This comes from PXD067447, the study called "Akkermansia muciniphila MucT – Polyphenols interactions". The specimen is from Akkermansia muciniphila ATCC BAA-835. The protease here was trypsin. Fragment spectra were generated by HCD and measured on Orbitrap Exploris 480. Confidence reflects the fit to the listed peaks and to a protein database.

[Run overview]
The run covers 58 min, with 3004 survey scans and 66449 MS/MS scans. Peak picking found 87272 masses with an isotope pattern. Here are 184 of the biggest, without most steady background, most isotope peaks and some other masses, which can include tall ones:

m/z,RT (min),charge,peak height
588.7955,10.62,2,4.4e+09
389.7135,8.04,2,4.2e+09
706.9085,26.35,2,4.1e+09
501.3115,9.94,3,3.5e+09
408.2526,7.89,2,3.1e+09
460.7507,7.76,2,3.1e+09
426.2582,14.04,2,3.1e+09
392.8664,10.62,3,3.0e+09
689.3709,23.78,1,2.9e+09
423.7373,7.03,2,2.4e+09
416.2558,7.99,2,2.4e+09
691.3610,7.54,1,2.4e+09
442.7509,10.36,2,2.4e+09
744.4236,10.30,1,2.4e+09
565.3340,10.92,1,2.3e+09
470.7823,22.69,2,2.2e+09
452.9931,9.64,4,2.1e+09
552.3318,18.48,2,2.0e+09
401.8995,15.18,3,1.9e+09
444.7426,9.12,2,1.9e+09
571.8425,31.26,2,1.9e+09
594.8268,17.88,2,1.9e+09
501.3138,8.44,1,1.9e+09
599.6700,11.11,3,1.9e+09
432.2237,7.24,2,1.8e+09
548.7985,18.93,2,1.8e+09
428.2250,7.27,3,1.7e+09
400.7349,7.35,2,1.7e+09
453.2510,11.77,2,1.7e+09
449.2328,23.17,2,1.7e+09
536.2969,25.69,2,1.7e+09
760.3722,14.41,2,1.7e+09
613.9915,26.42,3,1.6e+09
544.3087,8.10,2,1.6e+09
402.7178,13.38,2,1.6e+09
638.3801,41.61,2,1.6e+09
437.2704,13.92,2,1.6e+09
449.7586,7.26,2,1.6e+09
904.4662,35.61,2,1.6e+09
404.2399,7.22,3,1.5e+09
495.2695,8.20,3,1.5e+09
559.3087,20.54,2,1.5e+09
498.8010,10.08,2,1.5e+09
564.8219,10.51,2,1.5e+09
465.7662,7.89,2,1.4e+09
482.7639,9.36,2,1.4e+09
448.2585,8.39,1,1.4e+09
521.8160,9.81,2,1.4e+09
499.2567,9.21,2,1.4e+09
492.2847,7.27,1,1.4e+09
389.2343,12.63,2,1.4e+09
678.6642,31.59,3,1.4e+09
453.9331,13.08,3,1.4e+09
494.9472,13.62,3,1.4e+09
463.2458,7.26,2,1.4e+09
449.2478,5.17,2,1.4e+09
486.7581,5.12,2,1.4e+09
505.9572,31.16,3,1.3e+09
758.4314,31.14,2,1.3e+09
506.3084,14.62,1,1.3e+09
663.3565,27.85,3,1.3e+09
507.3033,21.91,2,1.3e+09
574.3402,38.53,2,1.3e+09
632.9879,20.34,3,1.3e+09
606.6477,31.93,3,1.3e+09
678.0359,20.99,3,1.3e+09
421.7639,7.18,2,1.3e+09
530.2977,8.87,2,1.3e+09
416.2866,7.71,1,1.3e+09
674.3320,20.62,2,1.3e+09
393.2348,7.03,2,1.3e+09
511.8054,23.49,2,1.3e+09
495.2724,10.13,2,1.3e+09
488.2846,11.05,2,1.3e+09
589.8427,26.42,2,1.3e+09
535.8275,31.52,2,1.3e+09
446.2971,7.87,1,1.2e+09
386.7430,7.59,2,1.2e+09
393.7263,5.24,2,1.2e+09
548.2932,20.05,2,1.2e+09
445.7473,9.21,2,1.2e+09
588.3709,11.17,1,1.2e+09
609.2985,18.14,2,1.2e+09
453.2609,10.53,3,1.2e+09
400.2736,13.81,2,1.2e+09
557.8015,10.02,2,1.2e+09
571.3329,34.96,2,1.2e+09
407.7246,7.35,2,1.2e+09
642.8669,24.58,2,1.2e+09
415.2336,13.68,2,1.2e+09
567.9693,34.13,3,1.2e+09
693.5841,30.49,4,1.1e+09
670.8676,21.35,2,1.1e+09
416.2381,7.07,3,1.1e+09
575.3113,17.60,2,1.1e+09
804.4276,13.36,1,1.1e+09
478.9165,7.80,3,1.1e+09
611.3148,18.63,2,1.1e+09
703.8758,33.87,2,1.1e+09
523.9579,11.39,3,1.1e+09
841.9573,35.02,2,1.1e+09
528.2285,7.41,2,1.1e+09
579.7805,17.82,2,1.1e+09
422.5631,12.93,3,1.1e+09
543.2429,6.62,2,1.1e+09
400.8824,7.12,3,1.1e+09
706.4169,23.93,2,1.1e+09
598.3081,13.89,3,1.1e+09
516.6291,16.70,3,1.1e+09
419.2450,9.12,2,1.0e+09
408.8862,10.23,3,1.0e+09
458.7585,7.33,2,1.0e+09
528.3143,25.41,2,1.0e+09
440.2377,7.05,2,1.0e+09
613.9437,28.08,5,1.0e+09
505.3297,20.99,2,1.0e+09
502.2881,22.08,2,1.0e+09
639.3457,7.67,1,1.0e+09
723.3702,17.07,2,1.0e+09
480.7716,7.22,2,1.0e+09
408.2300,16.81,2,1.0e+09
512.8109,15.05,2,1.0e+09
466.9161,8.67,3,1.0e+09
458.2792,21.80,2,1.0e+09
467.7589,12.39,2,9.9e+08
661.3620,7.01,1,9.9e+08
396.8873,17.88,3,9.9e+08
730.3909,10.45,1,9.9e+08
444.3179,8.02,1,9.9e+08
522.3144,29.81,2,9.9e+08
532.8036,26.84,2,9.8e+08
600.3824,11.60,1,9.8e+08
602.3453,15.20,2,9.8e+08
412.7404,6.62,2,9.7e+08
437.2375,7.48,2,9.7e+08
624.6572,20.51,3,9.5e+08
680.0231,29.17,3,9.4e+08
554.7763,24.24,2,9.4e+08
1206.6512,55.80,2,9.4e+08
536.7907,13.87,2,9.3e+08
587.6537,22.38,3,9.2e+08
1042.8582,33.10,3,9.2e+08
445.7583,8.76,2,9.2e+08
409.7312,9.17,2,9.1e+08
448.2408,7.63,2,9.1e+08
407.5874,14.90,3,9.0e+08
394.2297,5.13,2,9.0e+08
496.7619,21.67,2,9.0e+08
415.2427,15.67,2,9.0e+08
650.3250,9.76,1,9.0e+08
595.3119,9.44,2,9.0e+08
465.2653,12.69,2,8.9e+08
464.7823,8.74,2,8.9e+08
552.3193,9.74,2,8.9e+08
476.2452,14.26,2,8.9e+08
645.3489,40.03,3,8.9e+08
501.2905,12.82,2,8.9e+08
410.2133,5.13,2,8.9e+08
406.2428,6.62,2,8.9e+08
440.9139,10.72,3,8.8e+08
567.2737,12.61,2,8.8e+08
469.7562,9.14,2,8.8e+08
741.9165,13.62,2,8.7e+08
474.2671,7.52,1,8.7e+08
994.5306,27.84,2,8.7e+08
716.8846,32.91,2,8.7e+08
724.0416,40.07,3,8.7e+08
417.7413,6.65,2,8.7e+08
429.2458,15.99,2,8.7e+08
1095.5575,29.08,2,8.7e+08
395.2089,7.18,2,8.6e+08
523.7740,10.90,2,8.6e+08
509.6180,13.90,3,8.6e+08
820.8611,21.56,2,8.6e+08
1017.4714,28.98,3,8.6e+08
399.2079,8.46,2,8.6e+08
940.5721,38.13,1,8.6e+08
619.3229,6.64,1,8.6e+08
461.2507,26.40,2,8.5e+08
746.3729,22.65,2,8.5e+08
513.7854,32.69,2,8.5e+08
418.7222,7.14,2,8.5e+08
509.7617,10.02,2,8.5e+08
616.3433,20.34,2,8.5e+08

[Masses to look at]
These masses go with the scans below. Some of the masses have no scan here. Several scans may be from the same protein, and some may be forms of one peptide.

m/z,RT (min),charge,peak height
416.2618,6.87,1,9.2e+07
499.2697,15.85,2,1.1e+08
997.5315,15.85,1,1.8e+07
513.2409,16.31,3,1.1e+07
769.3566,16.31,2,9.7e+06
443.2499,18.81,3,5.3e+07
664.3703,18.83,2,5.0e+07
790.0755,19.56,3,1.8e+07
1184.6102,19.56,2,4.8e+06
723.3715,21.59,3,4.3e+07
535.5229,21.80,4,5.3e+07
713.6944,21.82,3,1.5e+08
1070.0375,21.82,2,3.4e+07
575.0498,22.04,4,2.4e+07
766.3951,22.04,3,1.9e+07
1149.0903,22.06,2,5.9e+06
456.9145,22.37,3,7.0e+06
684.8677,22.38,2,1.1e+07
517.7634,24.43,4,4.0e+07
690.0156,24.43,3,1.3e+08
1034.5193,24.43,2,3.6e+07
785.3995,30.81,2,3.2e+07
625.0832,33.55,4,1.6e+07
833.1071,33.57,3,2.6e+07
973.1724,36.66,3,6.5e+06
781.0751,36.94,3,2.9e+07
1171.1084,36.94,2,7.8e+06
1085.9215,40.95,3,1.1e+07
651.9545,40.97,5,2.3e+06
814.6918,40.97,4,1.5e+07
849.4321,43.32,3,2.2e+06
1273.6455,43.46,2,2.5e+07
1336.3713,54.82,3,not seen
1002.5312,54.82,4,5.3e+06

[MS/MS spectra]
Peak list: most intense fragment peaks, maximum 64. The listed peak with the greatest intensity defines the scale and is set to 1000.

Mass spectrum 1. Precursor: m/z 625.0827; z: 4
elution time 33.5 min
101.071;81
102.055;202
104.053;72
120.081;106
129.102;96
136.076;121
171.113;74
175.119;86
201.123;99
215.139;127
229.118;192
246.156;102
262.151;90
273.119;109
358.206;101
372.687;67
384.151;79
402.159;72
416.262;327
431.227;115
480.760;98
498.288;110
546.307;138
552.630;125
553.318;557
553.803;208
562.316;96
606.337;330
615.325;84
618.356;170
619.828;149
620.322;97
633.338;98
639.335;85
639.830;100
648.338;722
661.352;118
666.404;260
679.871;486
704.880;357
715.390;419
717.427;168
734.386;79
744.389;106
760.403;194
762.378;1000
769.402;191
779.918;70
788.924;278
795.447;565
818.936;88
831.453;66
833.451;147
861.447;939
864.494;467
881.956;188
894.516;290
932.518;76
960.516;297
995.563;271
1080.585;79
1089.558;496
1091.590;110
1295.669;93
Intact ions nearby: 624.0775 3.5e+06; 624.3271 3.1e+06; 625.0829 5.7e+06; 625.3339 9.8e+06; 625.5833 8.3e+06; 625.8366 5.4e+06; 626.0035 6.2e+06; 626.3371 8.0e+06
Explained peaks: 175.119 -> y1 +R, 246.156 -> y2 +A, 416.262 -> y4 +GI, 553.318 -> y5 +H, 666.404 -> y6 +I, 795.447 -> y7 +E, 894.516 -> y8 +V, 995.563 -> y9 +T, 498.288 -> y9 2+, 562.316 -> y10 2+ +Q, 619.828 -> y11 2+ +D, 1295.669 -> y12 +G, 648.338 -> y12 2+, 704.880 -> y13 2+ +I, 769.402 -> y14 2+ +E, 818.936 -> y15 2+ +V, 546.307 -> b4, 633.338 -> b5 +S, 762.378 -> b6 +E, 861.447 -> b7 +V, 431.227 -> b7 2+, 960.516 -> b8 +V, 480.760 -> b8 2+, 1089.558 -> b9 +E, 553.803 -> y10-NH3 2+, 639.335 -> y12-H2O 2+, 639.830 -> y12-NH3 2+, 760.403 -> y14-H2O 2+, 615.325 -> b5-H2O, 372.687 -> b6-H2O 2+, 734.386 -> a6, 833.451 -> a7, 932.518 -> a8, 171.113 -> internal IG, 201.123 -> internal TV, 229.118 -> internal EV, 402.159 -> internal GDQT, 101.071 -> Imm-Q, 102.055 -> Imm-E, 120.081 -> Imm-F
Best match: RLFESEVVEIGDQTVEIHGIAR
P(correct): 99%

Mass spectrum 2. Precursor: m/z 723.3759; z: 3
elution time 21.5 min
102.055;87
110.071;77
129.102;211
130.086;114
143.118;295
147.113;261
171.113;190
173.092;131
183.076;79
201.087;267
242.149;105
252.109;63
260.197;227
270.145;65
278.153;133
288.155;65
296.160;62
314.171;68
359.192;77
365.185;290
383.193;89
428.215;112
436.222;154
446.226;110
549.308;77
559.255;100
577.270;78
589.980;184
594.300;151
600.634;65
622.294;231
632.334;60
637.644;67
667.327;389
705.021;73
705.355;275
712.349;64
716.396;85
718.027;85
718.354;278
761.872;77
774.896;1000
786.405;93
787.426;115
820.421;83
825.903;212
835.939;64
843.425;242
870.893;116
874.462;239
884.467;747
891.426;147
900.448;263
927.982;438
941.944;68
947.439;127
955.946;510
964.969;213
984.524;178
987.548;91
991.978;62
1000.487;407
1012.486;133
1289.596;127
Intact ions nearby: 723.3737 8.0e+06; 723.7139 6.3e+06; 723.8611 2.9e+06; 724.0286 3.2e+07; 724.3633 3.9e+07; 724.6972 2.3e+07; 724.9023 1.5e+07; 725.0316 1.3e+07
Explained peaks: 147.113 -> y1 +K, 632.334 -> y5, 786.405 -> y13 2+, 835.939 -> y14 2+ +V, 884.467 -> y15 2+ +P, 927.982 -> y16 2+ +S, 984.524 -> y17 2+ +L, 201.087 -> b2 +EA, 314.171 -> b3 +L, 129.102 -> y1-H2O, 130.086 -> y1-NH3, 183.076 -> b2-H2O, 296.160 -> b3-H2O, 383.193 -> b4-H2O, 102.055 -> a1, 173.092 -> a2
Best match: EALSPVEPREITVDEEARK
P(correct): 90%
Further peaks fit a co-eluting peptide: EAEELSAAQEVAAK/2 at m/z 723.36, with 716.396 -> y7, 787.426 -> y8, 874.462 -> y9, 987.548 -> y10

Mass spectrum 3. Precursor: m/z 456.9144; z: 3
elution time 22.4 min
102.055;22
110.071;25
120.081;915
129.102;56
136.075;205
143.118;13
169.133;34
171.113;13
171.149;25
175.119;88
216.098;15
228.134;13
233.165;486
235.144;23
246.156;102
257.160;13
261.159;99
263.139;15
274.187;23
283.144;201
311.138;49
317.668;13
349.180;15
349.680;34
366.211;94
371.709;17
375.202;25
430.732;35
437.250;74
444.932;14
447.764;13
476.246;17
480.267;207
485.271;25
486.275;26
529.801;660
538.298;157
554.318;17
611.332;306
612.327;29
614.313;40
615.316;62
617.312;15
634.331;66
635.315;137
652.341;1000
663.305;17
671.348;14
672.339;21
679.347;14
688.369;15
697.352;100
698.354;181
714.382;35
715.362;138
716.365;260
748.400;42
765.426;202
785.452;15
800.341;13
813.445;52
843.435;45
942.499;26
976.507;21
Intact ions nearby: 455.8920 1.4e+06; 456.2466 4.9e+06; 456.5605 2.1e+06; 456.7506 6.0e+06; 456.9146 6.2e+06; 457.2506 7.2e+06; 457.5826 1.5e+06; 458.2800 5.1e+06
Explained peaks: 175.119 -> y1 +R, 246.156 -> y2 +A, 375.202 -> y3 +E, 476.246 -> y4 +T, 366.211 -> y6 2+ +VR, 430.732 -> y7 2+ +E, 480.267 -> y8 2+ +V, 529.801 -> y9 2+ +V, 611.332 -> y10 2+ +Y, 311.138 -> b2 +FY, 615.316 -> y5-NH3, 714.382 -> y6-NH3, 843.435 -> y7-NH3, 942.499 -> y8-NH3, 283.144 -> a2, 235.144 -> internal YV-CO, 263.139 -> internal YV, 102.055 -> Imm-E, 120.081 -> Imm-F, 136.075 -> Imm-Y
Best match: FYVVEVRTEAR
P(correct): 99%

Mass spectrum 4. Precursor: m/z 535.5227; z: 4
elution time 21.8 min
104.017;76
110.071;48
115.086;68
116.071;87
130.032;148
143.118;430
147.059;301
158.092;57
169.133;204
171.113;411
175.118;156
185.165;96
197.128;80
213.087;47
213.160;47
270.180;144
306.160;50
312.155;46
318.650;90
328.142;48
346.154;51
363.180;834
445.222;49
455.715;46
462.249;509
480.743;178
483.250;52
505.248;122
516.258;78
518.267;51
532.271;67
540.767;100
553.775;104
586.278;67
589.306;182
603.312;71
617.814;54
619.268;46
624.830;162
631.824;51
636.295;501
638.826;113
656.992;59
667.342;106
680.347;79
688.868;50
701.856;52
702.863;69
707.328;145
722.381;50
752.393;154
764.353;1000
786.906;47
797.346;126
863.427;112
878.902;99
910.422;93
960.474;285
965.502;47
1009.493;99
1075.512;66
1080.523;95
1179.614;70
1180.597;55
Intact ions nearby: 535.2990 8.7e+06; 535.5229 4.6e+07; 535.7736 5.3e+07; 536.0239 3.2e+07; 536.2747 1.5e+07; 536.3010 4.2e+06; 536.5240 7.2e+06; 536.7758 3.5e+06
Explained peaks: 175.118 -> y1 +R, 306.160 -> y2 +M, 363.180 -> y3 +G, 462.249 -> y4 +V, 636.295 -> y5 +C[Propionamide], 318.650 -> y5 2+, 707.328 -> y6 +A, 764.353 -> y7 +G, 863.427 -> y8 +V, 960.474 -> y9 +P, 480.743 -> y9 2+, 1075.512 -> y10 +D, 878.902 -> y16 2+, 586.278 -> y16 3+, 656.992 -> y18 3+ +VI, 171.113 -> b2 +VA, 270.180 -> b3 +V, 722.381 -> b7, 965.502 -> b9 +DK, 483.250 -> b9 2+, 1179.614 -> b11 +VD, 638.826 -> b12 2+ +P, 752.393 -> b15 2+ +VGA, 158.092 -> y1-NH3, 346.154 -> y3-NH3, 445.222 -> y4-NH3, 619.268 -> y5-NH3, 143.118 -> a2, 169.133 -> internal PV-CO, 185.165 -> internal VI-CO, 197.128 -> internal PV, 213.087 -> internal DP, 213.160 -> internal VI, 312.155 -> internal VDP, 110.071 -> Imm-H
Best match: VAVISHDDKVDPVGAC[Propionamide]VGMR
P(correct): 90%

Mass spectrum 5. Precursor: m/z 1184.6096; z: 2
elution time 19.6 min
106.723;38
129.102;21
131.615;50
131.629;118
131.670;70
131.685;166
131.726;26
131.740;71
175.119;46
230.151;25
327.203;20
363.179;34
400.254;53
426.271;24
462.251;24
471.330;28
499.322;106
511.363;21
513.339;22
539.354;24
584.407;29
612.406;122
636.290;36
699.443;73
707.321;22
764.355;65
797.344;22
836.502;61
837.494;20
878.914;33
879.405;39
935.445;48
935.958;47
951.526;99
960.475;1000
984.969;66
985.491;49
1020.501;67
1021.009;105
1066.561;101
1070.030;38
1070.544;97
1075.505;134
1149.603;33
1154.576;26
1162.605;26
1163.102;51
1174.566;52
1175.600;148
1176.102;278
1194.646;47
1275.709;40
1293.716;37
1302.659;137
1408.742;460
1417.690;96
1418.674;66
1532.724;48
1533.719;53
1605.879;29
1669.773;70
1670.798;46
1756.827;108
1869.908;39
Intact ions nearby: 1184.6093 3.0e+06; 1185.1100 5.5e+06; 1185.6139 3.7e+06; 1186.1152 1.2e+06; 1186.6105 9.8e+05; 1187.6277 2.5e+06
Against scan 4, this peptide measures about 229.14 Da heavier. Shared peaks include scan 4's y3, y4, y5, y6, y7, y9, y10 and y16 2+. Moved by the same mass: scan 4's b2 to 400.254 (b4 here), b3 to 499.322 (b5 here), b7 to 951.526 (b9 here), b9 to 1194.646 (b11 here), b11 to 1408.742 (b13 here).
Explained peaks: 175.119 -> y1 +R, 363.179 -> y3 +GM, 462.251 -> y4 +V, 636.290 -> y5 +C[Propionamide], 707.321 -> y6 +A, 764.355 -> y7 +G, 960.475 -> y9 +PV, 1075.505 -> y10 +D, 1174.566 -> y11 +V, 1302.659 -> y12 +K, 1417.690 -> y13 +D, 1532.724 -> y14 +D, 1669.773 -> y15 +H, 1756.827 -> y16 +S, 878.914 -> y16 2+, 1869.908 -> y17 +I, 935.445 -> y17 2+, 984.969 -> y18 2+ +V, 1020.501 -> y19 2+ +A, 1070.030 -> y20 2+ +V, 230.151 -> b2 +TK, 400.254 -> b4 +VA, 499.322 -> b5 +V, 612.406 -> b6 +I, 699.443 -> b7 +S, 836.502 -> b8 +H, 951.526 -> b9 +D, 1066.561 -> b10 +D, 1194.646 -> b11 +K, 1293.716 -> b12 +V, 1408.742 -> b13 +D, 1275.709 -> b12-H2O, 471.330 -> a5, 1175.600 -> prec-H2O 2+, 1176.102 -> prec-NH3 2+, 1021.009 -> y19 2+ M+1, 1533.719 -> y14 M+1
Best match: TKVAVISHDDKVDPVGAC[Propionamide]VGMR
P(correct): 90%

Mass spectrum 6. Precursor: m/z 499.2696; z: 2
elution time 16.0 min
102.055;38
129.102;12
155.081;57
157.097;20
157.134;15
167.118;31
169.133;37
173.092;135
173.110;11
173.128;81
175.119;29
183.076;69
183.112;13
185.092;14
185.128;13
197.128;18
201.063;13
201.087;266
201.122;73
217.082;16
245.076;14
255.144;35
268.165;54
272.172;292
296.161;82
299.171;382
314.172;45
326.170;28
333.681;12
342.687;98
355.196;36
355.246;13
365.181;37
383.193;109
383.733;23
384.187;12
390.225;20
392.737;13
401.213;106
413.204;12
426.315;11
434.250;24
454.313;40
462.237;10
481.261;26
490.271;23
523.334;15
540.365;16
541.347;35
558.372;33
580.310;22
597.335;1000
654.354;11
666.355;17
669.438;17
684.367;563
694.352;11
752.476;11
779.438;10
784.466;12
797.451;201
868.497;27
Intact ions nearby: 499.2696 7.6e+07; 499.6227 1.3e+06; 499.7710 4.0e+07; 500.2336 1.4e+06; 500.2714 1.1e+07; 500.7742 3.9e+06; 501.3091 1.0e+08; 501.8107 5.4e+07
Relative to scan 2, this peptide measures about 1170.58 Da lighter. Recurring here: scan 2's b2 and b3. Moved by the same mass, divided by the ion's charge: scan 2's y15 2+ to 299.171 (y5 2+ here), y16 2+ to 342.687 (y6 2+ here).
Explained peaks: 175.119 -> y1 +R, 272.172 -> y2 +P, 401.213 -> y3 +E, 299.171 -> y5 2+ +PV, 684.367 -> y6 +S, 342.687 -> y6 2+, 797.451 -> y7 +L, 201.087 -> b2 +EA, 314.172 -> b3 +L, 255.144 -> y2-NH3, 384.187 -> y3-NH3, 580.310 -> y5-NH3, 666.355 -> y6-H2O, 333.681 -> y6-H2O 2+, 779.438 -> y7-H2O, 390.225 -> y7-H2O 2+, 183.076 -> b2-H2O, 296.161 -> b3-H2O, 383.193 -> b4-H2O, 102.055 -> a1, 173.092 -> a2, 157.097 -> internal SP-CO, 157.134 -> internal AL-CO, 169.133 -> internal PV-CO, 173.128 -> internal LS-CO, 183.112 -> internal LS-H2O, 185.092 -> internal SP, 185.128 -> internal AL, 197.128 -> internal PV, 201.122 -> internal LS, 326.170 -> internal PVE, 413.204 -> internal SPVE
Best match: EALSPVEPR
P(correct): 99%

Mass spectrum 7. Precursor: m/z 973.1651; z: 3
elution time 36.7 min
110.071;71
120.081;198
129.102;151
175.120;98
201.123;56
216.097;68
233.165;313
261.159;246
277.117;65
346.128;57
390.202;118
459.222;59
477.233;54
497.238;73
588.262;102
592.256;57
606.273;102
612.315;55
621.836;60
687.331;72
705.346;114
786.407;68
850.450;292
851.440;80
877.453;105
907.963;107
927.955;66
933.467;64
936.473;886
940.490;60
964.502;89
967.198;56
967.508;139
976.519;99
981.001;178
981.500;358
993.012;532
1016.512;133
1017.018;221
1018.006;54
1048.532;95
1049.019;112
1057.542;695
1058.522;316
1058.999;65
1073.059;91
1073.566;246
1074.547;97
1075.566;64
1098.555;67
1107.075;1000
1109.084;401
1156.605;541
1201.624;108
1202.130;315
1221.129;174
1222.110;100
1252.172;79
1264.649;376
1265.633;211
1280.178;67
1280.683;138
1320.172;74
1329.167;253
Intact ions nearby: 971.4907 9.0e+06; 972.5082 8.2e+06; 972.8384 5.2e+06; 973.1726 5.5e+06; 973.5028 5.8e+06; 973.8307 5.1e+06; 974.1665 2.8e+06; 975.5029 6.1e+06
Explained peaks: 175.120 -> y1 +R, 621.836 -> y11 2+, 786.407 -> y14 2+ +TVE, 850.450 -> y15 2+ +Q, 907.963 -> y16 2+ +D, 936.473 -> y17 2+ +G, 993.012 -> y18 2+ +I, 1057.542 -> y19 2+ +E, 1107.075 -> y20 2+ +V, 1156.605 -> y21 2+ +V, 1221.129 -> y22 2+ +E, 1264.649 -> y23 2+ +S, 1329.167 -> y24 2+ +E, 261.159 -> b2 +LF, 390.202 -> b3 +E, 477.233 -> b4 +S, 606.273 -> b5 +E, 705.346 -> b6 +V, 933.467 -> b8 +VE, 1048.532 -> b19 2+, 927.955 -> y17-NH3 2+, 1049.019 -> y19-NH3 2+, 1098.555 -> y20-NH3 2+, 1320.172 -> y24-H2O 2+, 459.222 -> b4-H2O, 588.262 -> b5-H2O, 687.331 -> b6-H2O, 233.165 -> a2, 201.123 -> internal TV, 277.117 -> internal FE, 346.128 -> internal ESE, 110.071 -> Imm-H, 120.081 -> Imm-F
Best match: LFESEVVEIGDQTVEIHGIAREAGYR
P(correct): 99%

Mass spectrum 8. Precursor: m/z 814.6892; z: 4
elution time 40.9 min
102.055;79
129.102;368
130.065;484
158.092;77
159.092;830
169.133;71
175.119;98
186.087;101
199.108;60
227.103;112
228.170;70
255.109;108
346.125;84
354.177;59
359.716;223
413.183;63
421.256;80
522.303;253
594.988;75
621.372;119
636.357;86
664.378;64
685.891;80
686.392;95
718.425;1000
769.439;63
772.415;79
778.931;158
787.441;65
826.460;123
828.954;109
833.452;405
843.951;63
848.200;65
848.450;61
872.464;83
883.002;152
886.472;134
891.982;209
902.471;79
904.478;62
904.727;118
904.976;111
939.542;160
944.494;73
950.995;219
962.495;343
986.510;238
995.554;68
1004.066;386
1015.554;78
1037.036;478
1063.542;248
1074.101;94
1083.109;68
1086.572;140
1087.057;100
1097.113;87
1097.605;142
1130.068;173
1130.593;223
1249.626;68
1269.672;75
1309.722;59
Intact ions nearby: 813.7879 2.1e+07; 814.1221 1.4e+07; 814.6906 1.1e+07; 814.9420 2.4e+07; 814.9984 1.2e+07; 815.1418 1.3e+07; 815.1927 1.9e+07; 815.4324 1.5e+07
Explained peaks: 175.119 -> y1 +R, 421.256 -> y3 +FV, 522.303 -> y4 +T, 621.372 -> y5 +V, 718.425 -> y6 +P, 359.716 -> y6 2+, 833.452 -> y7 +D, 962.495 -> y8 +E, 1063.542 -> y9 +T, 1249.626 -> y10 +W, 228.170 -> b2 +VK, 1309.722 -> b11, 826.460 -> b14 2+ +KVD, 883.002 -> b15 2+ +I, 939.542 -> b16 2+ +L, 1004.066 -> b17 2+ +E, 1097.113 -> b18 2+ +W, 1269.672 -> b21 2+ +TED, 158.092 -> y1-NH3, 995.554 -> b17-NH3 2+, 346.125 -> internal TED, 102.055 -> Imm-E, 159.092 -> Imm-W
Best match: VKNIVRELNNEKVDILEWTEDPVTFVR
P(correct): 99%

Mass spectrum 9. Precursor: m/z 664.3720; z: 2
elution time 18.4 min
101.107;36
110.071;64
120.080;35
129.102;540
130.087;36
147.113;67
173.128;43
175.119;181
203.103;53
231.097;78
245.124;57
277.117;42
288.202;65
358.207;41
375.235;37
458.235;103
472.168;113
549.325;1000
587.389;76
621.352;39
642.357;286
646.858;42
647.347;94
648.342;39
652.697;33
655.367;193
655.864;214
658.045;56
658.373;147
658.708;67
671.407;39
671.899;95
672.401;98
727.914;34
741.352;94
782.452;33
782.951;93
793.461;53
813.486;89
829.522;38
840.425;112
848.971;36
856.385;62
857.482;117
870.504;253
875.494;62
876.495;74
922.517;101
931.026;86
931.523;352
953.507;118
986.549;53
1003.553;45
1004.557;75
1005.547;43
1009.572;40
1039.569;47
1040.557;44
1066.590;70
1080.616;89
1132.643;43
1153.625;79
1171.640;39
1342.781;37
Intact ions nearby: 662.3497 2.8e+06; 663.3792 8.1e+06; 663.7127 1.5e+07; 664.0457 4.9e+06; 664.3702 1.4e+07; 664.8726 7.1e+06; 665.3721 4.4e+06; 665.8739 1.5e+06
Explained peaks: 175.119 -> y1 +R, 375.235 -> y3 +LS, 587.389 -> y5 +VI, 813.486 -> y7 +PE, 870.504 -> y8 +G, 549.325 -> y10 2+ +AR, 231.097 -> b2 +TE, 458.235 -> b4 +AR, 741.352 -> b7 +GPE, 840.425 -> b8 +V, 953.507 -> b9 +I, 1066.590 -> b10 +L, 1153.625 -> b11 +S, 245.124 -> y2-NH3, 358.207 -> y3-NH3, 1009.572 -> y9-NH3, 1080.616 -> y10-NH3, 203.103 -> a2, 655.367 -> prec-H2O 2+, 655.864 -> prec-H2O 2+ M+1
Best match: TEARGPEVILSR
P(correct): 99%

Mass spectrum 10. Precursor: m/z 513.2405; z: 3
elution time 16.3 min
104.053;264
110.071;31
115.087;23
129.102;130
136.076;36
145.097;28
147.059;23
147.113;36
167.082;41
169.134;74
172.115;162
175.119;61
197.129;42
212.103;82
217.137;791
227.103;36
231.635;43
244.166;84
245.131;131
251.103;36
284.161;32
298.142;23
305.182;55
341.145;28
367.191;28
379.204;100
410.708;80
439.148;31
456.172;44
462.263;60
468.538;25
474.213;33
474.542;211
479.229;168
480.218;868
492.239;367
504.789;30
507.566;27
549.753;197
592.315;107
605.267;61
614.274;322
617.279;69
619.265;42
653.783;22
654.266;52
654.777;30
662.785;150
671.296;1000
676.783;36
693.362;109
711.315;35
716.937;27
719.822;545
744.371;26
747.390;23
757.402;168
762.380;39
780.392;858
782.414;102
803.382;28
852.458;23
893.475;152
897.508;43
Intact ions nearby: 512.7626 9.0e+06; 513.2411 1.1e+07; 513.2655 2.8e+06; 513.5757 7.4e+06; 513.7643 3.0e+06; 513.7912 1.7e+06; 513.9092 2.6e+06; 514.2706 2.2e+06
Explained peaks: 175.119 -> y1 +R, 462.263 -> y3 +RM, 231.635 -> y3 2+, 367.191 -> y6 2+ +VGD, 410.708 -> y7 2+ +S, 492.239 -> y8 2+ +Y, 549.753 -> y9 2+ +D, 614.274 -> y10 2+ +E, 671.296 -> y11 2+ +N, 719.822 -> y12 2+ +P, 480.218 -> y12 3+, 197.129 -> b2 +VP, 617.279 -> y5-NH3, 803.382 -> y7-NH3, 605.267 -> y10-H2O 2+, 662.785 -> y11-NH3 2+, 711.315 -> y12-NH3 2+, 169.134 -> a2, 507.566 -> prec-NH3 3+, 212.103 -> internal PN, 251.103 -> internal YS, 341.145 -> internal PNE, 456.172 -> internal PNED, 104.053 -> Imm-M, 136.076 -> Imm-Y
Best match: VPNEDYSVGDRMR
P(correct): 99%

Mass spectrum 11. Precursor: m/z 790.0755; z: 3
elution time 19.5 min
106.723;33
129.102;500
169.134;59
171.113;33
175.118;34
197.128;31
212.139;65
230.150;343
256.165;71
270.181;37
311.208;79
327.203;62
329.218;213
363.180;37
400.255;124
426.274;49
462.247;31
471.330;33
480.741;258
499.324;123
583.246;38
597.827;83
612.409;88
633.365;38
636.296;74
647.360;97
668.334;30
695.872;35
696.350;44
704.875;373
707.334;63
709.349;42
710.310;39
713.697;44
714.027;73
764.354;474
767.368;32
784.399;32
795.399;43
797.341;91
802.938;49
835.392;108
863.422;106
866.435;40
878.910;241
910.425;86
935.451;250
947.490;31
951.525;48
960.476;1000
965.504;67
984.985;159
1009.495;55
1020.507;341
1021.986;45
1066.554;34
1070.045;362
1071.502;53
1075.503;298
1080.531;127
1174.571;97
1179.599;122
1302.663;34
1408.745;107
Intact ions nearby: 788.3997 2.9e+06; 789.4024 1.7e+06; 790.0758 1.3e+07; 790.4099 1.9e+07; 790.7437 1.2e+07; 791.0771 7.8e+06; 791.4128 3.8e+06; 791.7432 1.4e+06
The same neutral mass as scan 5, in a different charge state and at about the same time. The peaks in common include scan 5's y10, y11, y12, y16 2+, y17 2+, y18 2+, y19 2+ and y20 2+.
Explained peaks: 175.118 -> y1 +R, 363.180 -> y3 +GM, 462.247 -> y4 +V, 636.296 -> y5 +C[Propionamide], 707.334 -> y6 +A, 764.354 -> y7 +G, 863.422 -> y8 +V, 960.476 -> y9 +P, 480.741 -> y9 2+, 1075.503 -> y10 +D, 1174.571 -> y11 +V, 1302.663 -> y12 +K, 709.349 -> y13 2+ +D, 835.392 -> y15 2+ +HD, 878.910 -> y16 2+ +S, 935.451 -> y17 2+ +I, 984.985 -> y18 2+ +V, 1020.507 -> y19 2+ +A, 1070.045 -> y20 2+ +V, 713.697 -> y20 3+, 230.150 -> b2 +TK, 329.218 -> b3 +V, 400.255 -> b4 +A, 499.324 -> b5 +V, 612.409 -> b6 +I, 951.525 -> b9 +SHD, 1066.554 -> b10 +D, 597.827 -> b11 2+ +K, 647.360 -> b12 2+ +V, 1408.745 -> b13 +D, 704.875 -> b13 2+, 802.938 -> b15 2+ +PV, 212.139 -> b2-H2O, 311.208 -> b3-H2O, 695.872 -> b13-H2O 2+, 471.330 -> a5, 784.399 -> prec-NH3 3+, 169.134 -> internal PV-CO, 171.113 -> internal VA, 197.128 -> internal PV, 270.181 -> internal VAV, 714.027 -> y20 3+ M+1
Best match: TKVAVISHDDKVDPVGAC[Propionamide]VGMR
P(correct): 90%

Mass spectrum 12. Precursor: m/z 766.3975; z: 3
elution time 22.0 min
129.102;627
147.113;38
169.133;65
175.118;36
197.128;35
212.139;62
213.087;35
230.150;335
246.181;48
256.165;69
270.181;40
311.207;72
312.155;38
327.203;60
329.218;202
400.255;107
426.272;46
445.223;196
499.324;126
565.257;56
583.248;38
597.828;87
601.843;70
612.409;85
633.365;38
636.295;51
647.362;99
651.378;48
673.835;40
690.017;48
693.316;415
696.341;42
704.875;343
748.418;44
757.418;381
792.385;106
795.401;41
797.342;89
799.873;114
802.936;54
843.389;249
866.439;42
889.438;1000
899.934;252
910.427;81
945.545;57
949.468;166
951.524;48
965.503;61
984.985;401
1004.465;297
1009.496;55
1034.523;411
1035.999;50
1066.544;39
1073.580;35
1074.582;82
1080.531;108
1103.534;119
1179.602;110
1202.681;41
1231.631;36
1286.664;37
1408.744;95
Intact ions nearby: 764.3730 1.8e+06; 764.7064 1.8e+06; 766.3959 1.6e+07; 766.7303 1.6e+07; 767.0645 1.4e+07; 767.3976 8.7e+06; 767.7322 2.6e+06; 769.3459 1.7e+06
Relative to scan 5, this peptide measures about 71.03 Da lighter. Recurring here: scan 5's b2, b4, b5, b6, b9, b10, b13 and y1. Shifted by that mass: that scan's y5 to 565.257, y6 to 636.295, y7 to 693.316, y9 to 889.438, y10 to 1004.465.
Explained peaks: 175.118 -> y1 +R, 565.257 -> y5, 636.295 -> y6 +A, 693.316 -> y7 +G, 792.385 -> y8 +V, 889.438 -> y9 +P, 445.223 -> y9 2+, 1004.465 -> y10 +D, 1103.534 -> y11 +V, 1231.631 -> y12 +K, 673.835 -> y13 2+ +D, 799.873 -> y15 2+ +HD, 843.389 -> y16 2+ +S, 899.934 -> y17 2+ +I, 949.468 -> y18 2+ +V, 984.985 -> y19 2+ +A, 1034.523 -> y20 2+ +V, 690.017 -> y20 3+, 230.150 -> b2 +TK, 329.218 -> b3 +V, 400.255 -> b4 +A, 499.324 -> b5 +V, 612.409 -> b6 +I, 951.524 -> b9 +SHD, 1066.544 -> b10 +D, 597.828 -> b11 2+ +K, 647.362 -> b12 2+ +V, 1408.744 -> b13 +D, 704.875 -> b13 2+, 802.936 -> b15 2+ +PV, 212.139 -> b2-H2O, 311.207 -> b3-H2O, 169.133 -> internal PV-CO, 197.128 -> internal PV, 213.087 -> internal DP, 270.181 -> internal VAV, 312.155 -> internal VDP
Best match: TKVAVISHDDKVDPVGACVGMR
P(correct): 99%

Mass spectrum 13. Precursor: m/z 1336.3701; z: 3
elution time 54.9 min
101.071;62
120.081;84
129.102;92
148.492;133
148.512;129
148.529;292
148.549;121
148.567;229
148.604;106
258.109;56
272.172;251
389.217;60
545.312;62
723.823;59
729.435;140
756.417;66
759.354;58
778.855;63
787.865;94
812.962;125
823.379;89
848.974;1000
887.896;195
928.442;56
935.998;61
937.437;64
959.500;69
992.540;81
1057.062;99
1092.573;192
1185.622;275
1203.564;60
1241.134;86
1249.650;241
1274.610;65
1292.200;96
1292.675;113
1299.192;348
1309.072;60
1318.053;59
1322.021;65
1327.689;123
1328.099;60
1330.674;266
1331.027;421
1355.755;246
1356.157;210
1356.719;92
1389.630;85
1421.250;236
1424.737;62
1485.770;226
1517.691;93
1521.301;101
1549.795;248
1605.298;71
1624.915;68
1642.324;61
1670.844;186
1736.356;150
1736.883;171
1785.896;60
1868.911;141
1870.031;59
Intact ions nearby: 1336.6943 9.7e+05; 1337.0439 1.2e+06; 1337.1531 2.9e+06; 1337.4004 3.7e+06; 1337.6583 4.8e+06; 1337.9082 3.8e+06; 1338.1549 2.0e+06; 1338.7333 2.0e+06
Explained peaks: 272.172 -> y2 +PR, 848.974 -> y15 2+, 1292.200 -> y22 2+, 1424.737 -> b12, 1292.675 -> b11-NH3, 1330.674 -> prec-NH3 3+, 120.081 -> Imm-F
Best match: NIVRELNNEKVDILEWTEDPVTFVREALSPVEPR
P(correct): 60%
Also possible: something else (prob. 40%)

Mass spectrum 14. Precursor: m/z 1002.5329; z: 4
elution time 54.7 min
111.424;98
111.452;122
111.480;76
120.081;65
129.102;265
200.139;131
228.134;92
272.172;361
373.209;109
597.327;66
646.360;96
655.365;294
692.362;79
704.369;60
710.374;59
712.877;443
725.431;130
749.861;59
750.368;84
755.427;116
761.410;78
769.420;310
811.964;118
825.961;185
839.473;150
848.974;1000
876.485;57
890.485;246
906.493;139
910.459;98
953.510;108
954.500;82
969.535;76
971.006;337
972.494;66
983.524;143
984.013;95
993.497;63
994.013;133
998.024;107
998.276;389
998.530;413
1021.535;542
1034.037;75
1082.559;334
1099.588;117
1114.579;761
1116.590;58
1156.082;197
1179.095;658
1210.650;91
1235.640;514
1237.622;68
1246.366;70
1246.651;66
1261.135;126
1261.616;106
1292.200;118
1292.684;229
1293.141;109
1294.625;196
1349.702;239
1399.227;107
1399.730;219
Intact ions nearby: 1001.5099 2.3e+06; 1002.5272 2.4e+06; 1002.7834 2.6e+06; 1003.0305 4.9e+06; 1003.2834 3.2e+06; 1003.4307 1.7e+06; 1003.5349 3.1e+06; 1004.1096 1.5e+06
Explained peaks: 272.172 -> y2 +PR, 848.974 -> y15 2+, 906.493 -> y16 2+ +D, 971.006 -> y17 2+ +E, 1021.535 -> y18 2+ +T, 1114.579 -> y19 2+ +W, 1179.095 -> y20 2+ +E, 1235.640 -> y21 2+ +L, 1349.702 -> y23 2+ +DI, 1399.227 -> y24 2+ +V, 228.134 -> b2 +NI, 725.431 -> b6, 839.473 -> b7 +N, 953.510 -> b8 +N, 1082.559 -> b9 +E, 1210.650 -> b10 +K, 655.365 -> b11 2+ +V, 712.877 -> b12 2+ +D, 769.420 -> b13 2+ +I, 825.961 -> b14 2+ +L, 890.485 -> b15 2+ +E, 983.524 -> b16 2+ +W, 1156.082 -> b19 2+ +TED, 1292.684 -> b11-NH3, 646.360 -> b11-H2O 2+, 704.369 -> b12-NH3 2+, 200.139 -> a2, 998.024 -> prec-H2O 4+, 998.276 -> prec-NH3 4+, 120.081 -> Imm-F, 998.530 -> prec-NH3 4+ M+1, 1399.730 -> y24 2+ M+1
Best match: NIVRELNNEKVDILEWTEDPVTFVREALSPVEPR
P(correct): 99%

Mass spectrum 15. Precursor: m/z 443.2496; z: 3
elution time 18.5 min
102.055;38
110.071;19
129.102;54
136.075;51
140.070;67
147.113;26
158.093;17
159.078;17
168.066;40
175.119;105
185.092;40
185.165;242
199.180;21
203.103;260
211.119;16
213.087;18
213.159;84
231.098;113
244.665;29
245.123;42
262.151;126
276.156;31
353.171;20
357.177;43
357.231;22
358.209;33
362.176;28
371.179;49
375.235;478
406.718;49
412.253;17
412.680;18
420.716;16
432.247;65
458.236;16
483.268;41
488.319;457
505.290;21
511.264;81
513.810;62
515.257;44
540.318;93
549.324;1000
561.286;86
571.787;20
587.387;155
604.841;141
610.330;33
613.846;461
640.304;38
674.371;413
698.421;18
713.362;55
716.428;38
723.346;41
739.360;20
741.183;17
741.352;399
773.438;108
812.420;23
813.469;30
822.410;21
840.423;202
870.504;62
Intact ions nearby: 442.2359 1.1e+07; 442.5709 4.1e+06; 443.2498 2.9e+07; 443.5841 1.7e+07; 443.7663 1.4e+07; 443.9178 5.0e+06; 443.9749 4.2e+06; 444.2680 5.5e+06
The same neutral mass as scan 9, at another charge and at about the same time. Recurring here: scan 9's b4, b7, b8, y1, y3, y5, y8 and y10 2+.
Explained peaks: 175.119 -> y1 +R, 262.151 -> y2 +S, 375.235 -> y3 +L, 488.319 -> y4 +I, 244.665 -> y4 2+, 587.387 -> y5 +V, 716.428 -> y6 +E, 870.504 -> y8 +GP, 513.810 -> y9 2+ +R, 549.324 -> y10 2+ +A, 613.846 -> y11 2+ +E, 231.098 -> b2 +TE, 458.236 -> b4 +AR, 515.257 -> b5 +G, 741.352 -> b7 +PE, 371.179 -> b7 2+, 840.423 -> b8 +V, 420.716 -> b8 2+, 158.093 -> y1-NH3, 245.123 -> y2-NH3, 358.209 -> y3-NH3, 698.421 -> y6-H2O, 505.290 -> y9-NH3 2+, 540.318 -> y10-H2O 2+, 604.841 -> y11-H2O 2+, 213.087 -> b2-H2O, 723.346 -> b7-H2O, 362.176 -> b7-H2O 2+, 822.410 -> b8-H2O, 203.103 -> a2, 713.362 -> a7, 812.420 -> a8, 102.055 -> Imm-E
Best match: TEARGPEVILSR
P(correct): 99%
Further peaks fit a co-eluting peptide: IVIEGVEK/2 at m/z 443.77, with 147.113 -> y1, 213.159 -> b2, 276.156 -> y2, 432.247 -> y4, 561.286 -> y5, 674.371 -> y6, 773.438 -> y7

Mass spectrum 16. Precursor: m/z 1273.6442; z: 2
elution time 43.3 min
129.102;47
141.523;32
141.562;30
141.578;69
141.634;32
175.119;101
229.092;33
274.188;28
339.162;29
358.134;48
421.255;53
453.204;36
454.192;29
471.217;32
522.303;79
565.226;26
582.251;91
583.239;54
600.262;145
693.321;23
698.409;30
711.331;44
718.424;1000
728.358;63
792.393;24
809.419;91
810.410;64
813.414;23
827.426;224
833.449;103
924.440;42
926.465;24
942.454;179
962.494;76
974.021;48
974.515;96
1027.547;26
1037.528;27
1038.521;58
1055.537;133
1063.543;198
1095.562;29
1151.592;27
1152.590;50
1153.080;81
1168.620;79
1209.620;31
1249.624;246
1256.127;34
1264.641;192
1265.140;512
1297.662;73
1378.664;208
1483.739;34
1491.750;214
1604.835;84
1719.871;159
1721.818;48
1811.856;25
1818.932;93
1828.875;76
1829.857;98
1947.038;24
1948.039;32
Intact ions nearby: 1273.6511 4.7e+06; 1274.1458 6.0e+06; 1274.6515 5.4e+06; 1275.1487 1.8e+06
Against scan 8, this peptide measures about 709.45 Da lighter. Shared peaks include scan 8's y1, y3, y4, y6, y7, y8, y9 and y10. Shifted by that mass: that scan's b11 to 600.262 (b5 here).
Explained peaks: 175.119 -> y1 +R, 274.188 -> y2 +V, 421.255 -> y3 +F, 522.303 -> y4 +T, 718.424 -> y6 +PV, 833.449 -> y7 +D, 962.494 -> y8 +E, 1063.543 -> y9 +T, 1249.624 -> y10 +W, 1378.664 -> y11 +E, 1491.750 -> y12 +L, 1604.835 -> y13 +I, 1719.871 -> y14 +D, 1818.932 -> y15 +V, 1947.038 -> y16 +K, 974.021 -> y16 2+, 1095.562 -> y18 2+ +NE, 1152.590 -> y19 2+ +N, 471.217 -> b4, 600.262 -> b5 +E, 728.358 -> b6 +K, 827.426 -> b7 +V, 942.454 -> b8 +D, 1055.537 -> b9 +I, 1168.620 -> b10 +L, 1297.662 -> b11 +E, 1483.739 -> b12 +W, 1828.875 -> b15 +TED, 339.162 -> b3-H2O, 453.204 -> b4-H2O, 454.192 -> b4-NH3, 582.251 -> b5-H2O, 583.239 -> b5-NH3, 711.331 -> b6-NH3, 809.419 -> b7-H2O, 924.440 -> b8-H2O, 1037.528 -> b9-H2O, 1151.592 -> b10-NH3, 1027.547 -> a9, 1264.641 -> prec-H2O 2+, 1265.140 -> prec-NH3 2+, 229.092 -> internal NN, 358.134 -> internal NNE, 974.515 -> y16 2+ M+1, 1948.039 -> y16 M+1
Best match: ELNNEKVDILEWTEDPVTFVR
P(correct): 99%

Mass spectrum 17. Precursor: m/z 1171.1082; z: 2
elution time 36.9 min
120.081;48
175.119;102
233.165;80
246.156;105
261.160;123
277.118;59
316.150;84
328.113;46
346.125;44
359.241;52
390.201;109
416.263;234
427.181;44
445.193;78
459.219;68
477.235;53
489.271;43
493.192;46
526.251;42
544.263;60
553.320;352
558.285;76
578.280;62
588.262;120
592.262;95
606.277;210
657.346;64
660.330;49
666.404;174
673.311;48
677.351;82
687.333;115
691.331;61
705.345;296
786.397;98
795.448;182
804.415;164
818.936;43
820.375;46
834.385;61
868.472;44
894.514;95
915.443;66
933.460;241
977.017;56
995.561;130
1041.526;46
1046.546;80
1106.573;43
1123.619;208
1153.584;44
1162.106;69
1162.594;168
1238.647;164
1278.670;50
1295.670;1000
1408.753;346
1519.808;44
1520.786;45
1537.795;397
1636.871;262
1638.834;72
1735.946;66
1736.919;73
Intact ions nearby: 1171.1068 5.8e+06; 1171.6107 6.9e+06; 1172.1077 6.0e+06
Against scan 1, this peptide measures about 156.10 Da lighter. Shared peaks include scan 1's y4, y5, y6, y7, y8, y9, y12 and y15 2+. Shifted by that mass: scan 1's b4 to 390.201 (b3 here), b5 to 477.235 (b4 here), b6 to 606.277 (b5 here), b7 to 705.345 (b6 here), b8 to 804.415 (b7 here).
Explained peaks: 175.119 -> y1 +R, 246.156 -> y2 +A, 359.241 -> y3 +I, 416.263 -> y4 +G, 553.320 -> y5 +H, 666.404 -> y6 +I, 795.448 -> y7 +E, 894.514 -> y8 +V, 995.561 -> y9 +T, 1123.619 -> y10 +Q, 1238.647 -> y11 +D, 1295.670 -> y12 +G, 1408.753 -> y13 +I, 1537.795 -> y14 +E, 1636.871 -> y15 +V, 818.936 -> y15 2+, 1735.946 -> y16 +V, 868.472 -> y16 2+, 261.160 -> b2 +LF, 390.201 -> b3 +E, 477.235 -> b4 +S, 606.277 -> b5 +E, 705.345 -> b6 +V, 804.415 -> b7 +V, 933.460 -> b8 +E, 1046.546 -> b9 +I, 1520.786 -> y14-NH3, 459.219 -> b4-H2O, 588.262 -> b5-H2O, 687.333 -> b6-H2O, 786.397 -> b7-H2O, 915.443 -> b8-H2O, 233.165 -> a2, 578.280 -> a5, 677.351 -> a6, 1162.106 -> prec-H2O 2+, 1162.594 -> prec-NH3 2+, 277.118 -> internal FE, 316.150 -> internal SEV, 328.113 -> internal ESE-H2O, 346.125 -> internal ESE, 445.193 -> internal ESEV, 493.192 -> internal FESE, 120.081 -> Imm-F
Best match: LFESEVVEIGDQTVEIHGIAR
P(correct): 99%

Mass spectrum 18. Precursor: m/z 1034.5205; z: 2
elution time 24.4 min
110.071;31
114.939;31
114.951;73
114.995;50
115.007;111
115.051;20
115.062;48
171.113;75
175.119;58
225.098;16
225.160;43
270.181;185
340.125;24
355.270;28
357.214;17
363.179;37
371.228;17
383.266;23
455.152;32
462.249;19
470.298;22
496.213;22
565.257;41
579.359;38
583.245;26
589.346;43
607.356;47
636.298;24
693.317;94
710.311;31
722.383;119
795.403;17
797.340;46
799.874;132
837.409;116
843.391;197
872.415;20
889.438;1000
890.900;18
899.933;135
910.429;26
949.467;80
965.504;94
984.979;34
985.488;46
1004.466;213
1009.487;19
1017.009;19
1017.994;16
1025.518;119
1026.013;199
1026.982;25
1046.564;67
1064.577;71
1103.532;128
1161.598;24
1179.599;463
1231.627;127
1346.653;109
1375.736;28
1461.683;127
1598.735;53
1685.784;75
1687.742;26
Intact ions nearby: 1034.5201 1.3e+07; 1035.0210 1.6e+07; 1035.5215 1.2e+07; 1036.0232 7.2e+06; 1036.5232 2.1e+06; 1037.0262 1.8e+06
Compared with scan 4, the neutral mass is about 71.04 Da lighter. Recurring here: scan 4's b2, b3, b7, b9, b11, y1, y3 and y4. Moved by the same mass: that scan's y5 to 565.257, y6 to 636.298, y7 to 693.317, y9 to 889.438, y10 to 1004.466.
Explained peaks: 175.119 -> y1 +R, 363.179 -> y3 +GM, 462.249 -> y4 +V, 565.257 -> y5 +C, 636.298 -> y6 +A, 693.317 -> y7 +G, 889.438 -> y9 +PV, 1004.466 -> y10 +D, 1103.532 -> y11 +V, 1231.627 -> y12 +K, 1346.653 -> y13 +D, 1461.683 -> y14 +D, 1598.735 -> y15 +H, 799.874 -> y15 2+, 1685.784 -> y16 +S, 843.391 -> y16 2+, 899.933 -> y17 2+ +I, 949.467 -> y18 2+ +V, 984.979 -> y19 2+ +A, 171.113 -> b2 +VA, 270.181 -> b3 +V, 383.266 -> b4 +I, 470.298 -> b5 +S, 607.356 -> b6 +H, 722.383 -> b7 +D, 837.409 -> b8 +D, 965.504 -> b9 +K, 1064.577 -> b10 +V, 1179.599 -> b11 +D, 872.415 -> y9-NH3, 589.346 -> b6-H2O, 1046.564 -> b10-H2O, 1161.598 -> b11-H2O, 355.270 -> a4, 579.359 -> a6, 1025.518 -> prec-H2O 2+, 1026.013 -> prec-NH3 2+, 225.098 -> internal SH, 340.125 -> internal SHD, 371.228 -> internal AVIS, 455.152 -> internal SHDD, 496.213 -> internal HDDK, 110.071 -> Imm-H, 985.488 -> y19 2+ M+1
Best match: VAVISHDDKVDPVGACVGMR
P(correct): 99%

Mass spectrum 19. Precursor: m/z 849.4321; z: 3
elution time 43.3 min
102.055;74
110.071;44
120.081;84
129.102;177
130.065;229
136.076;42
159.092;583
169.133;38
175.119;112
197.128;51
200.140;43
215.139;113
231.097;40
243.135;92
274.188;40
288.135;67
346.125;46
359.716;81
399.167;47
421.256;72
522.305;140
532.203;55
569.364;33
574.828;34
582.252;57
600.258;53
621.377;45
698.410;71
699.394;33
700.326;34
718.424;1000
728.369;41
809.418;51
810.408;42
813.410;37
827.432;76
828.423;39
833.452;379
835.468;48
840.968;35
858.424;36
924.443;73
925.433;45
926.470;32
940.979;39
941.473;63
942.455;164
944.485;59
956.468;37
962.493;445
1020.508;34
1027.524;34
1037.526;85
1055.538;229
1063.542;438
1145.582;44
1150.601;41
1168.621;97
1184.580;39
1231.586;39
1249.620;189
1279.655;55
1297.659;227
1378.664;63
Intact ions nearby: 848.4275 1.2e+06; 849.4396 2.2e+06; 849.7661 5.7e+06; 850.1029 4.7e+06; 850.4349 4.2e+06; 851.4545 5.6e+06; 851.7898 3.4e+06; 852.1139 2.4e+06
Same neutral mass as scan 16, at another charge and at about the same time. Recurring here: that scan's y3, y4, y6, y7, y8, y9, y10 and y11.
Explained peaks: 175.119 -> y1 +R, 274.188 -> y2 +V, 421.256 -> y3 +F, 522.305 -> y4 +T, 621.377 -> y5 +V, 718.424 -> y6 +P, 359.716 -> y6 2+, 833.452 -> y7 +D, 962.493 -> y8 +E, 1063.542 -> y9 +T, 1249.620 -> y10 +W, 1378.664 -> y11 +E, 243.135 -> b2 +EL, 600.258 -> b5 +NNE, 827.432 -> b7 +KV, 942.455 -> b8 +D, 1055.538 -> b9 +I, 1168.621 -> b10 +L, 1297.659 -> b11 +E, 944.485 -> y8-H2O, 582.252 -> b5-H2O, 809.418 -> b7-H2O, 924.443 -> b8-H2O, 925.433 -> b8-NH3, 1037.526 -> b9-H2O, 1150.601 -> b10-H2O, 1279.655 -> b11-H2O, 102.055 -> a1, 215.139 -> a2, 169.133 -> internal PV-CO, 197.128 -> internal PV, 231.097 -> internal TE, 288.135 -> internal WT, 346.125 -> internal TED, 532.203 -> internal WTED, 120.081 -> Imm-F, 159.092 -> Imm-W
Best match: ELNNEKVDILEWTEDPVTFVR
P(correct): 99%

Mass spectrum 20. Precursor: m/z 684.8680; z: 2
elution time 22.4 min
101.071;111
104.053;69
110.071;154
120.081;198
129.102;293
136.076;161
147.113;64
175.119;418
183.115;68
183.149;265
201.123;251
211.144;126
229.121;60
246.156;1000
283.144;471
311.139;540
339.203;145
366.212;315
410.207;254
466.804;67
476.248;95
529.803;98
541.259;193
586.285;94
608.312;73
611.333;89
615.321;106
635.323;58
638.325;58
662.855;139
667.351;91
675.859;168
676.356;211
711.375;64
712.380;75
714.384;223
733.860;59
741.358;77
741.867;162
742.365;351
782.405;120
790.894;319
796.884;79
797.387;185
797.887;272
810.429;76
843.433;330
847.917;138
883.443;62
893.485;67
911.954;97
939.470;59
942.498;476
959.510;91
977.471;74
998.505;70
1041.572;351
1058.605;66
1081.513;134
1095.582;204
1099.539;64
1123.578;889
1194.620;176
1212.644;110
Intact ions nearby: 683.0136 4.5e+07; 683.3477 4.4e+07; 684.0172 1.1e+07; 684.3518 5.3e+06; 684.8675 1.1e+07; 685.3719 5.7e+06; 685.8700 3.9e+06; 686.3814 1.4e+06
Same neutral mass as scan 3, in a different charge state and at about the same time. The peaks in common include that scan's b2, y1, y2, y4, y6 2+, y9 2+ and y10 2+.
Explained peaks: 175.119 -> y1 +R, 246.156 -> y2 +A, 476.248 -> y4 +TE, 366.212 -> y6 2+ +VR, 1058.605 -> y9 +VVE, 529.803 -> y9 2+, 611.333 -> y10 2+ +Y, 311.139 -> b2 +FY, 410.207 -> b3 +V, 638.325 -> b5 +VE, 893.485 -> b7 +VR, 1123.578 -> b9 +TE, 1194.620 -> b10 +A, 615.321 -> y5-NH3, 714.384 -> y6-NH3, 843.433 -> y7-NH3, 942.498 -> y8-NH3, 1041.572 -> y9-NH3, 283.144 -> a2, 1095.582 -> a9, 675.859 -> prec-H2O 2+, 676.356 -> prec-NH3 2+, 120.081 -> Imm-F, 136.076 -> Imm-Y
Best match: FYVVEVRTEAR
P(correct): 99%

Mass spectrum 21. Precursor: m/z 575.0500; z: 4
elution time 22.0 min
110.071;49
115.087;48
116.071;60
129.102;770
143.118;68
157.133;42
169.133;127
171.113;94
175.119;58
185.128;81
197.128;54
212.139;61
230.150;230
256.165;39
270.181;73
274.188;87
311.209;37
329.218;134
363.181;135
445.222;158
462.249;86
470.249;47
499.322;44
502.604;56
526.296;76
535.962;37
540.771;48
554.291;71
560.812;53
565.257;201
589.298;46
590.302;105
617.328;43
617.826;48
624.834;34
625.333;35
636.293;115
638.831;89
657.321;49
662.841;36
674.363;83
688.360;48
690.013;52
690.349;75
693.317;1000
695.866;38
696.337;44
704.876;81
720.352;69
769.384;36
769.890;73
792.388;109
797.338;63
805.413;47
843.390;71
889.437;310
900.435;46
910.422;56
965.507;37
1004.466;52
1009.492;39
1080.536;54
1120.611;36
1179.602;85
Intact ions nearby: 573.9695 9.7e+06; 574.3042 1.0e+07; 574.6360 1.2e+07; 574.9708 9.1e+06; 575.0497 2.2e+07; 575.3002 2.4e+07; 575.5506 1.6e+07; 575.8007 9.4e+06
Same neutral mass as scan 12, at another charge and at about the same time. Recurring here: that scan's y6, y7, y8, y9, y9 2+, y10, y16 2+ and y20 3+.
Explained peaks: 175.119 -> y1 +R, 363.181 -> y3 +GM, 462.249 -> y4 +V, 565.257 -> y5 +C, 636.293 -> y6 +A, 693.317 -> y7 +G, 792.388 -> y8 +V, 889.437 -> y9 +P, 445.222 -> y9 2+, 1004.466 -> y10 +D, 843.390 -> y16 2+, 690.013 -> y20 3+, 230.150 -> b2 +TK, 329.218 -> b3 +V, 499.322 -> b5 +AV, 704.876 -> b13 2+, 470.249 -> b13 3+, 502.604 -> b14 3+ +P, 212.139 -> b2-H2O, 311.209 -> b3-H2O, 695.866 -> b13-H2O 2+, 143.118 -> internal VA-CO, 169.133 -> internal PV-CO, 171.113 -> internal VA, 197.128 -> internal PV, 270.181 -> internal VAV, 110.071 -> Imm-H, 690.349 -> y20 3+ M+1
Best match: TKVAVISHDDKVDPVGACVGMR
P(correct): 99%

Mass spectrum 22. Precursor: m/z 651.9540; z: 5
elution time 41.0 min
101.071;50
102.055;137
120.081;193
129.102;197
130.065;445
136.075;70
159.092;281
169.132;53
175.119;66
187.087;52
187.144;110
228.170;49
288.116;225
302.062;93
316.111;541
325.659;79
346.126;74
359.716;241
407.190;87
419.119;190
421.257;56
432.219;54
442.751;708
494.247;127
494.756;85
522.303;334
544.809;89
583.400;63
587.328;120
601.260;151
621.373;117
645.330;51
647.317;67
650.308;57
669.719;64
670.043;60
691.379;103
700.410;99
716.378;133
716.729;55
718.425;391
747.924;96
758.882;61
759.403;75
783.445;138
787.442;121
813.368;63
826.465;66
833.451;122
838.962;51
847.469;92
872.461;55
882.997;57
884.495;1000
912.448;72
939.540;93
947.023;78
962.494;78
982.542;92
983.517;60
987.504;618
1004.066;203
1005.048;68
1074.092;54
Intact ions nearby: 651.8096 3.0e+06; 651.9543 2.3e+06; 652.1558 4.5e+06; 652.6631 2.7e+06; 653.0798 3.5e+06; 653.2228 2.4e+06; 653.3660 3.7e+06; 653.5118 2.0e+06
The same neutral mass as scan 8, in a different charge state and at about the same time. Shared peaks include scan 8's y1, y3, y4, y5, y6, y6 2+, y7 and y8.
Explained peaks: 175.119 -> y1 +R, 421.257 -> y3 +FV, 522.303 -> y4 +T, 621.373 -> y5 +V, 718.425 -> y6 +P, 359.716 -> y6 2+, 833.451 -> y7 +D, 962.494 -> y8 +E, 228.170 -> b2 +VK, 826.465 -> b14 2+, 882.997 -> b15 2+ +I, 939.540 -> b16 2+ +L, 1004.066 -> b17 2+ +E, 669.719 -> b17 3+, 700.410 -> y6-H2O, 346.126 -> internal TED, 102.055 -> Imm-E, 120.081 -> Imm-F, 159.092 -> Imm-W
Best match: VKNIVRELNNEKVDILEWTEDPVTFVR
P(correct): 90%

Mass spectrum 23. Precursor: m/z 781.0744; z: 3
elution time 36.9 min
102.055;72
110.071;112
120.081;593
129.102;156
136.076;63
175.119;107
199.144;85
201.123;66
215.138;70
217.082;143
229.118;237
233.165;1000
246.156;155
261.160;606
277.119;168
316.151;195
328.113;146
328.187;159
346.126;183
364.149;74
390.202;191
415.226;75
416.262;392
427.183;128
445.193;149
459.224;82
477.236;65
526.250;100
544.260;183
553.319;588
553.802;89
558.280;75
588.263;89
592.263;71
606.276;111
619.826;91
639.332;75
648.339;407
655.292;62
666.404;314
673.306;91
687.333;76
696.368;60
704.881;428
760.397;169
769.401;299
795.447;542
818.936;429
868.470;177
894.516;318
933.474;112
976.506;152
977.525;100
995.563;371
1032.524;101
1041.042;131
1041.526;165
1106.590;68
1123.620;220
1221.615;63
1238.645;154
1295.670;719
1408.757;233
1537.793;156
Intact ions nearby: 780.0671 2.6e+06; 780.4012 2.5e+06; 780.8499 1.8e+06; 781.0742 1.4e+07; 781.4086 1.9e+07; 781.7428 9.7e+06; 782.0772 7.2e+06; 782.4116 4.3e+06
Same neutral mass as scan 17, in a different charge state and at about the same time. Shared peaks include scan 17's y9, y10, y11, y12, y13, y14, y15 2+ and y16 2+.
Explained peaks: 175.119 -> y1 +R, 246.156 -> y2 +A, 416.262 -> y4 +GI, 553.319 -> y5 +H, 666.404 -> y6 +I, 795.447 -> y7 +E, 894.516 -> y8 +V, 995.563 -> y9 +T, 1123.620 -> y10 +Q, 1238.645 -> y11 +D, 619.826 -> y11 2+, 1295.670 -> y12 +G, 648.339 -> y12 2+, 1408.757 -> y13 +I, 704.881 -> y13 2+, 1537.793 -> y14 +E, 769.401 -> y14 2+, 818.936 -> y15 2+ +V, 868.470 -> y16 2+ +V, 976.506 -> y18 2+ +SE, 261.160 -> b2 +LF, 390.202 -> b3 +E, 477.236 -> b4 +S, 606.276 -> b5 +E, 1106.590 -> y10-NH3, 553.802 -> y10-NH3 2+, 1221.615 -> y11-NH3, 639.332 -> y12-H2O 2+, 696.368 -> y13-NH3 2+, 760.397 -> y14-H2O 2+, 1032.524 -> y19-NH3 2+, 459.224 -> b4-H2O, 588.263 -> b5-H2O, 687.333 -> b6-H2O, 233.165 -> a2, 199.144 -> internal VV, 201.123 -> internal TV, 217.082 -> internal ES, 229.118 -> internal EV, 277.119 -> internal FE, 316.151 -> internal SEV, 328.113 -> internal ESE-H2O, 328.187 -> internal EVV, 346.126 -> internal ESE, 364.149 -> internal FES, 445.193 -> internal ESEV, 102.055 -> Imm-E, 110.071 -> Imm-H, 120.081 -> Imm-F
Best match: LFESEVVEIGDQTVEIHGIAR
P(correct): 99%

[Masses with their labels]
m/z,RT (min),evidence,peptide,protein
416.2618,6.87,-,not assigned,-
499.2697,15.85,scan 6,EALSPVEPR,nusA
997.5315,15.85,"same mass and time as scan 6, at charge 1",EALSPVEPR,nusA
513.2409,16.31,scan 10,VPNEDYSVGDRMR,nusA
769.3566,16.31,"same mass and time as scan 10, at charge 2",VPNEDYSVGDRMR,nusA
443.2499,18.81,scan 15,TEARGPEVILSR,nusA
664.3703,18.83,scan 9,TEARGPEVILSR,nusA
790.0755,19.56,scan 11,TKVAVISHDDKVDPVGAC[Propionamide]VGMR,nusA
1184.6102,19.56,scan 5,TKVAVISHDDKVDPVGAC[Propionamide]VGMR,nusA
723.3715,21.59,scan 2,EALSPVEPREITVDEEARK,nusA
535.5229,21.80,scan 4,VAVISHDDKVDPVGAC[Propionamide]VGMR,nusA
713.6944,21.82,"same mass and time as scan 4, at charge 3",VAVISHDDKVDPVGAC[Propionamide]VGMR,nusA
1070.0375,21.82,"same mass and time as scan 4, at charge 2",VAVISHDDKVDPVGAC[Propionamide]VGMR,nusA
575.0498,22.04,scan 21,TKVAVISHDDKVDPVGACVGMR,nusA
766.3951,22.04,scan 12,TKVAVISHDDKVDPVGACVGMR,nusA
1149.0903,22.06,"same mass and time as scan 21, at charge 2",TKVAVISHDDKVDPVGACVGMR,nusA
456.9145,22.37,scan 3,FYVVEVRTEAR,nusA
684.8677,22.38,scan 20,FYVVEVRTEAR,nusA
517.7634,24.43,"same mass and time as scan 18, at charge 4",VAVISHDDKVDPVGACVGMR,nusA
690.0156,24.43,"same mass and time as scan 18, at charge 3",VAVISHDDKVDPVGACVGMR,nusA
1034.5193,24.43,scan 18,VAVISHDDKVDPVGACVGMR,nusA
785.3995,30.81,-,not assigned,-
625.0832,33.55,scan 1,RLFESEVVEIGDQTVEIHGIAR,nusA
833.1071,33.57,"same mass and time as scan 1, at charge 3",RLFESEVVEIGDQTVEIHGIAR,nusA
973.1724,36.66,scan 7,LFESEVVEIGDQTVEIHGIAREAGYR,nusA
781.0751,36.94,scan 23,LFESEVVEIGDQTVEIHGIAR,nusA
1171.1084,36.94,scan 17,LFESEVVEIGDQTVEIHGIAR,nusA
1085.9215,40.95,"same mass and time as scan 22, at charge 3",VKNIVRELNNEKVDILEWTEDPVTFVR,nusA
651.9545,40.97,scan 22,VKNIVRELNNEKVDILEWTEDPVTFVR,nusA
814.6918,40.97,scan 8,VKNIVRELNNEKVDILEWTEDPVTFVR,nusA
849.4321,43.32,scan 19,ELNNEKVDILEWTEDPVTFVR,nusA
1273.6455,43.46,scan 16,ELNNEKVDILEWTEDPVTFVR,nusA
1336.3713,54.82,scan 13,NIVRELNNEKVDILEWTEDPVTFVREALSPVEPR (uncertain),"nusA, if the peptide is right"
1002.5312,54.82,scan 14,NIVRELNNEKVDILEWTEDPVTFVREALSPVEPR,nusA

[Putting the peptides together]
- Scans 1, 2, 3, 4, 5, 6, 7, 8, 9, 10, 11, 12, 14, 15, 16, 17, 18, 19, 20, 21, 22 and 23: 13 peptides of Transcription termination/antitermination protein NusA (nusA, B2UQQ4). These scans cover residues 172-203, 211-259 and 263-308 of its 431 residues. Scan 13 may belong here too.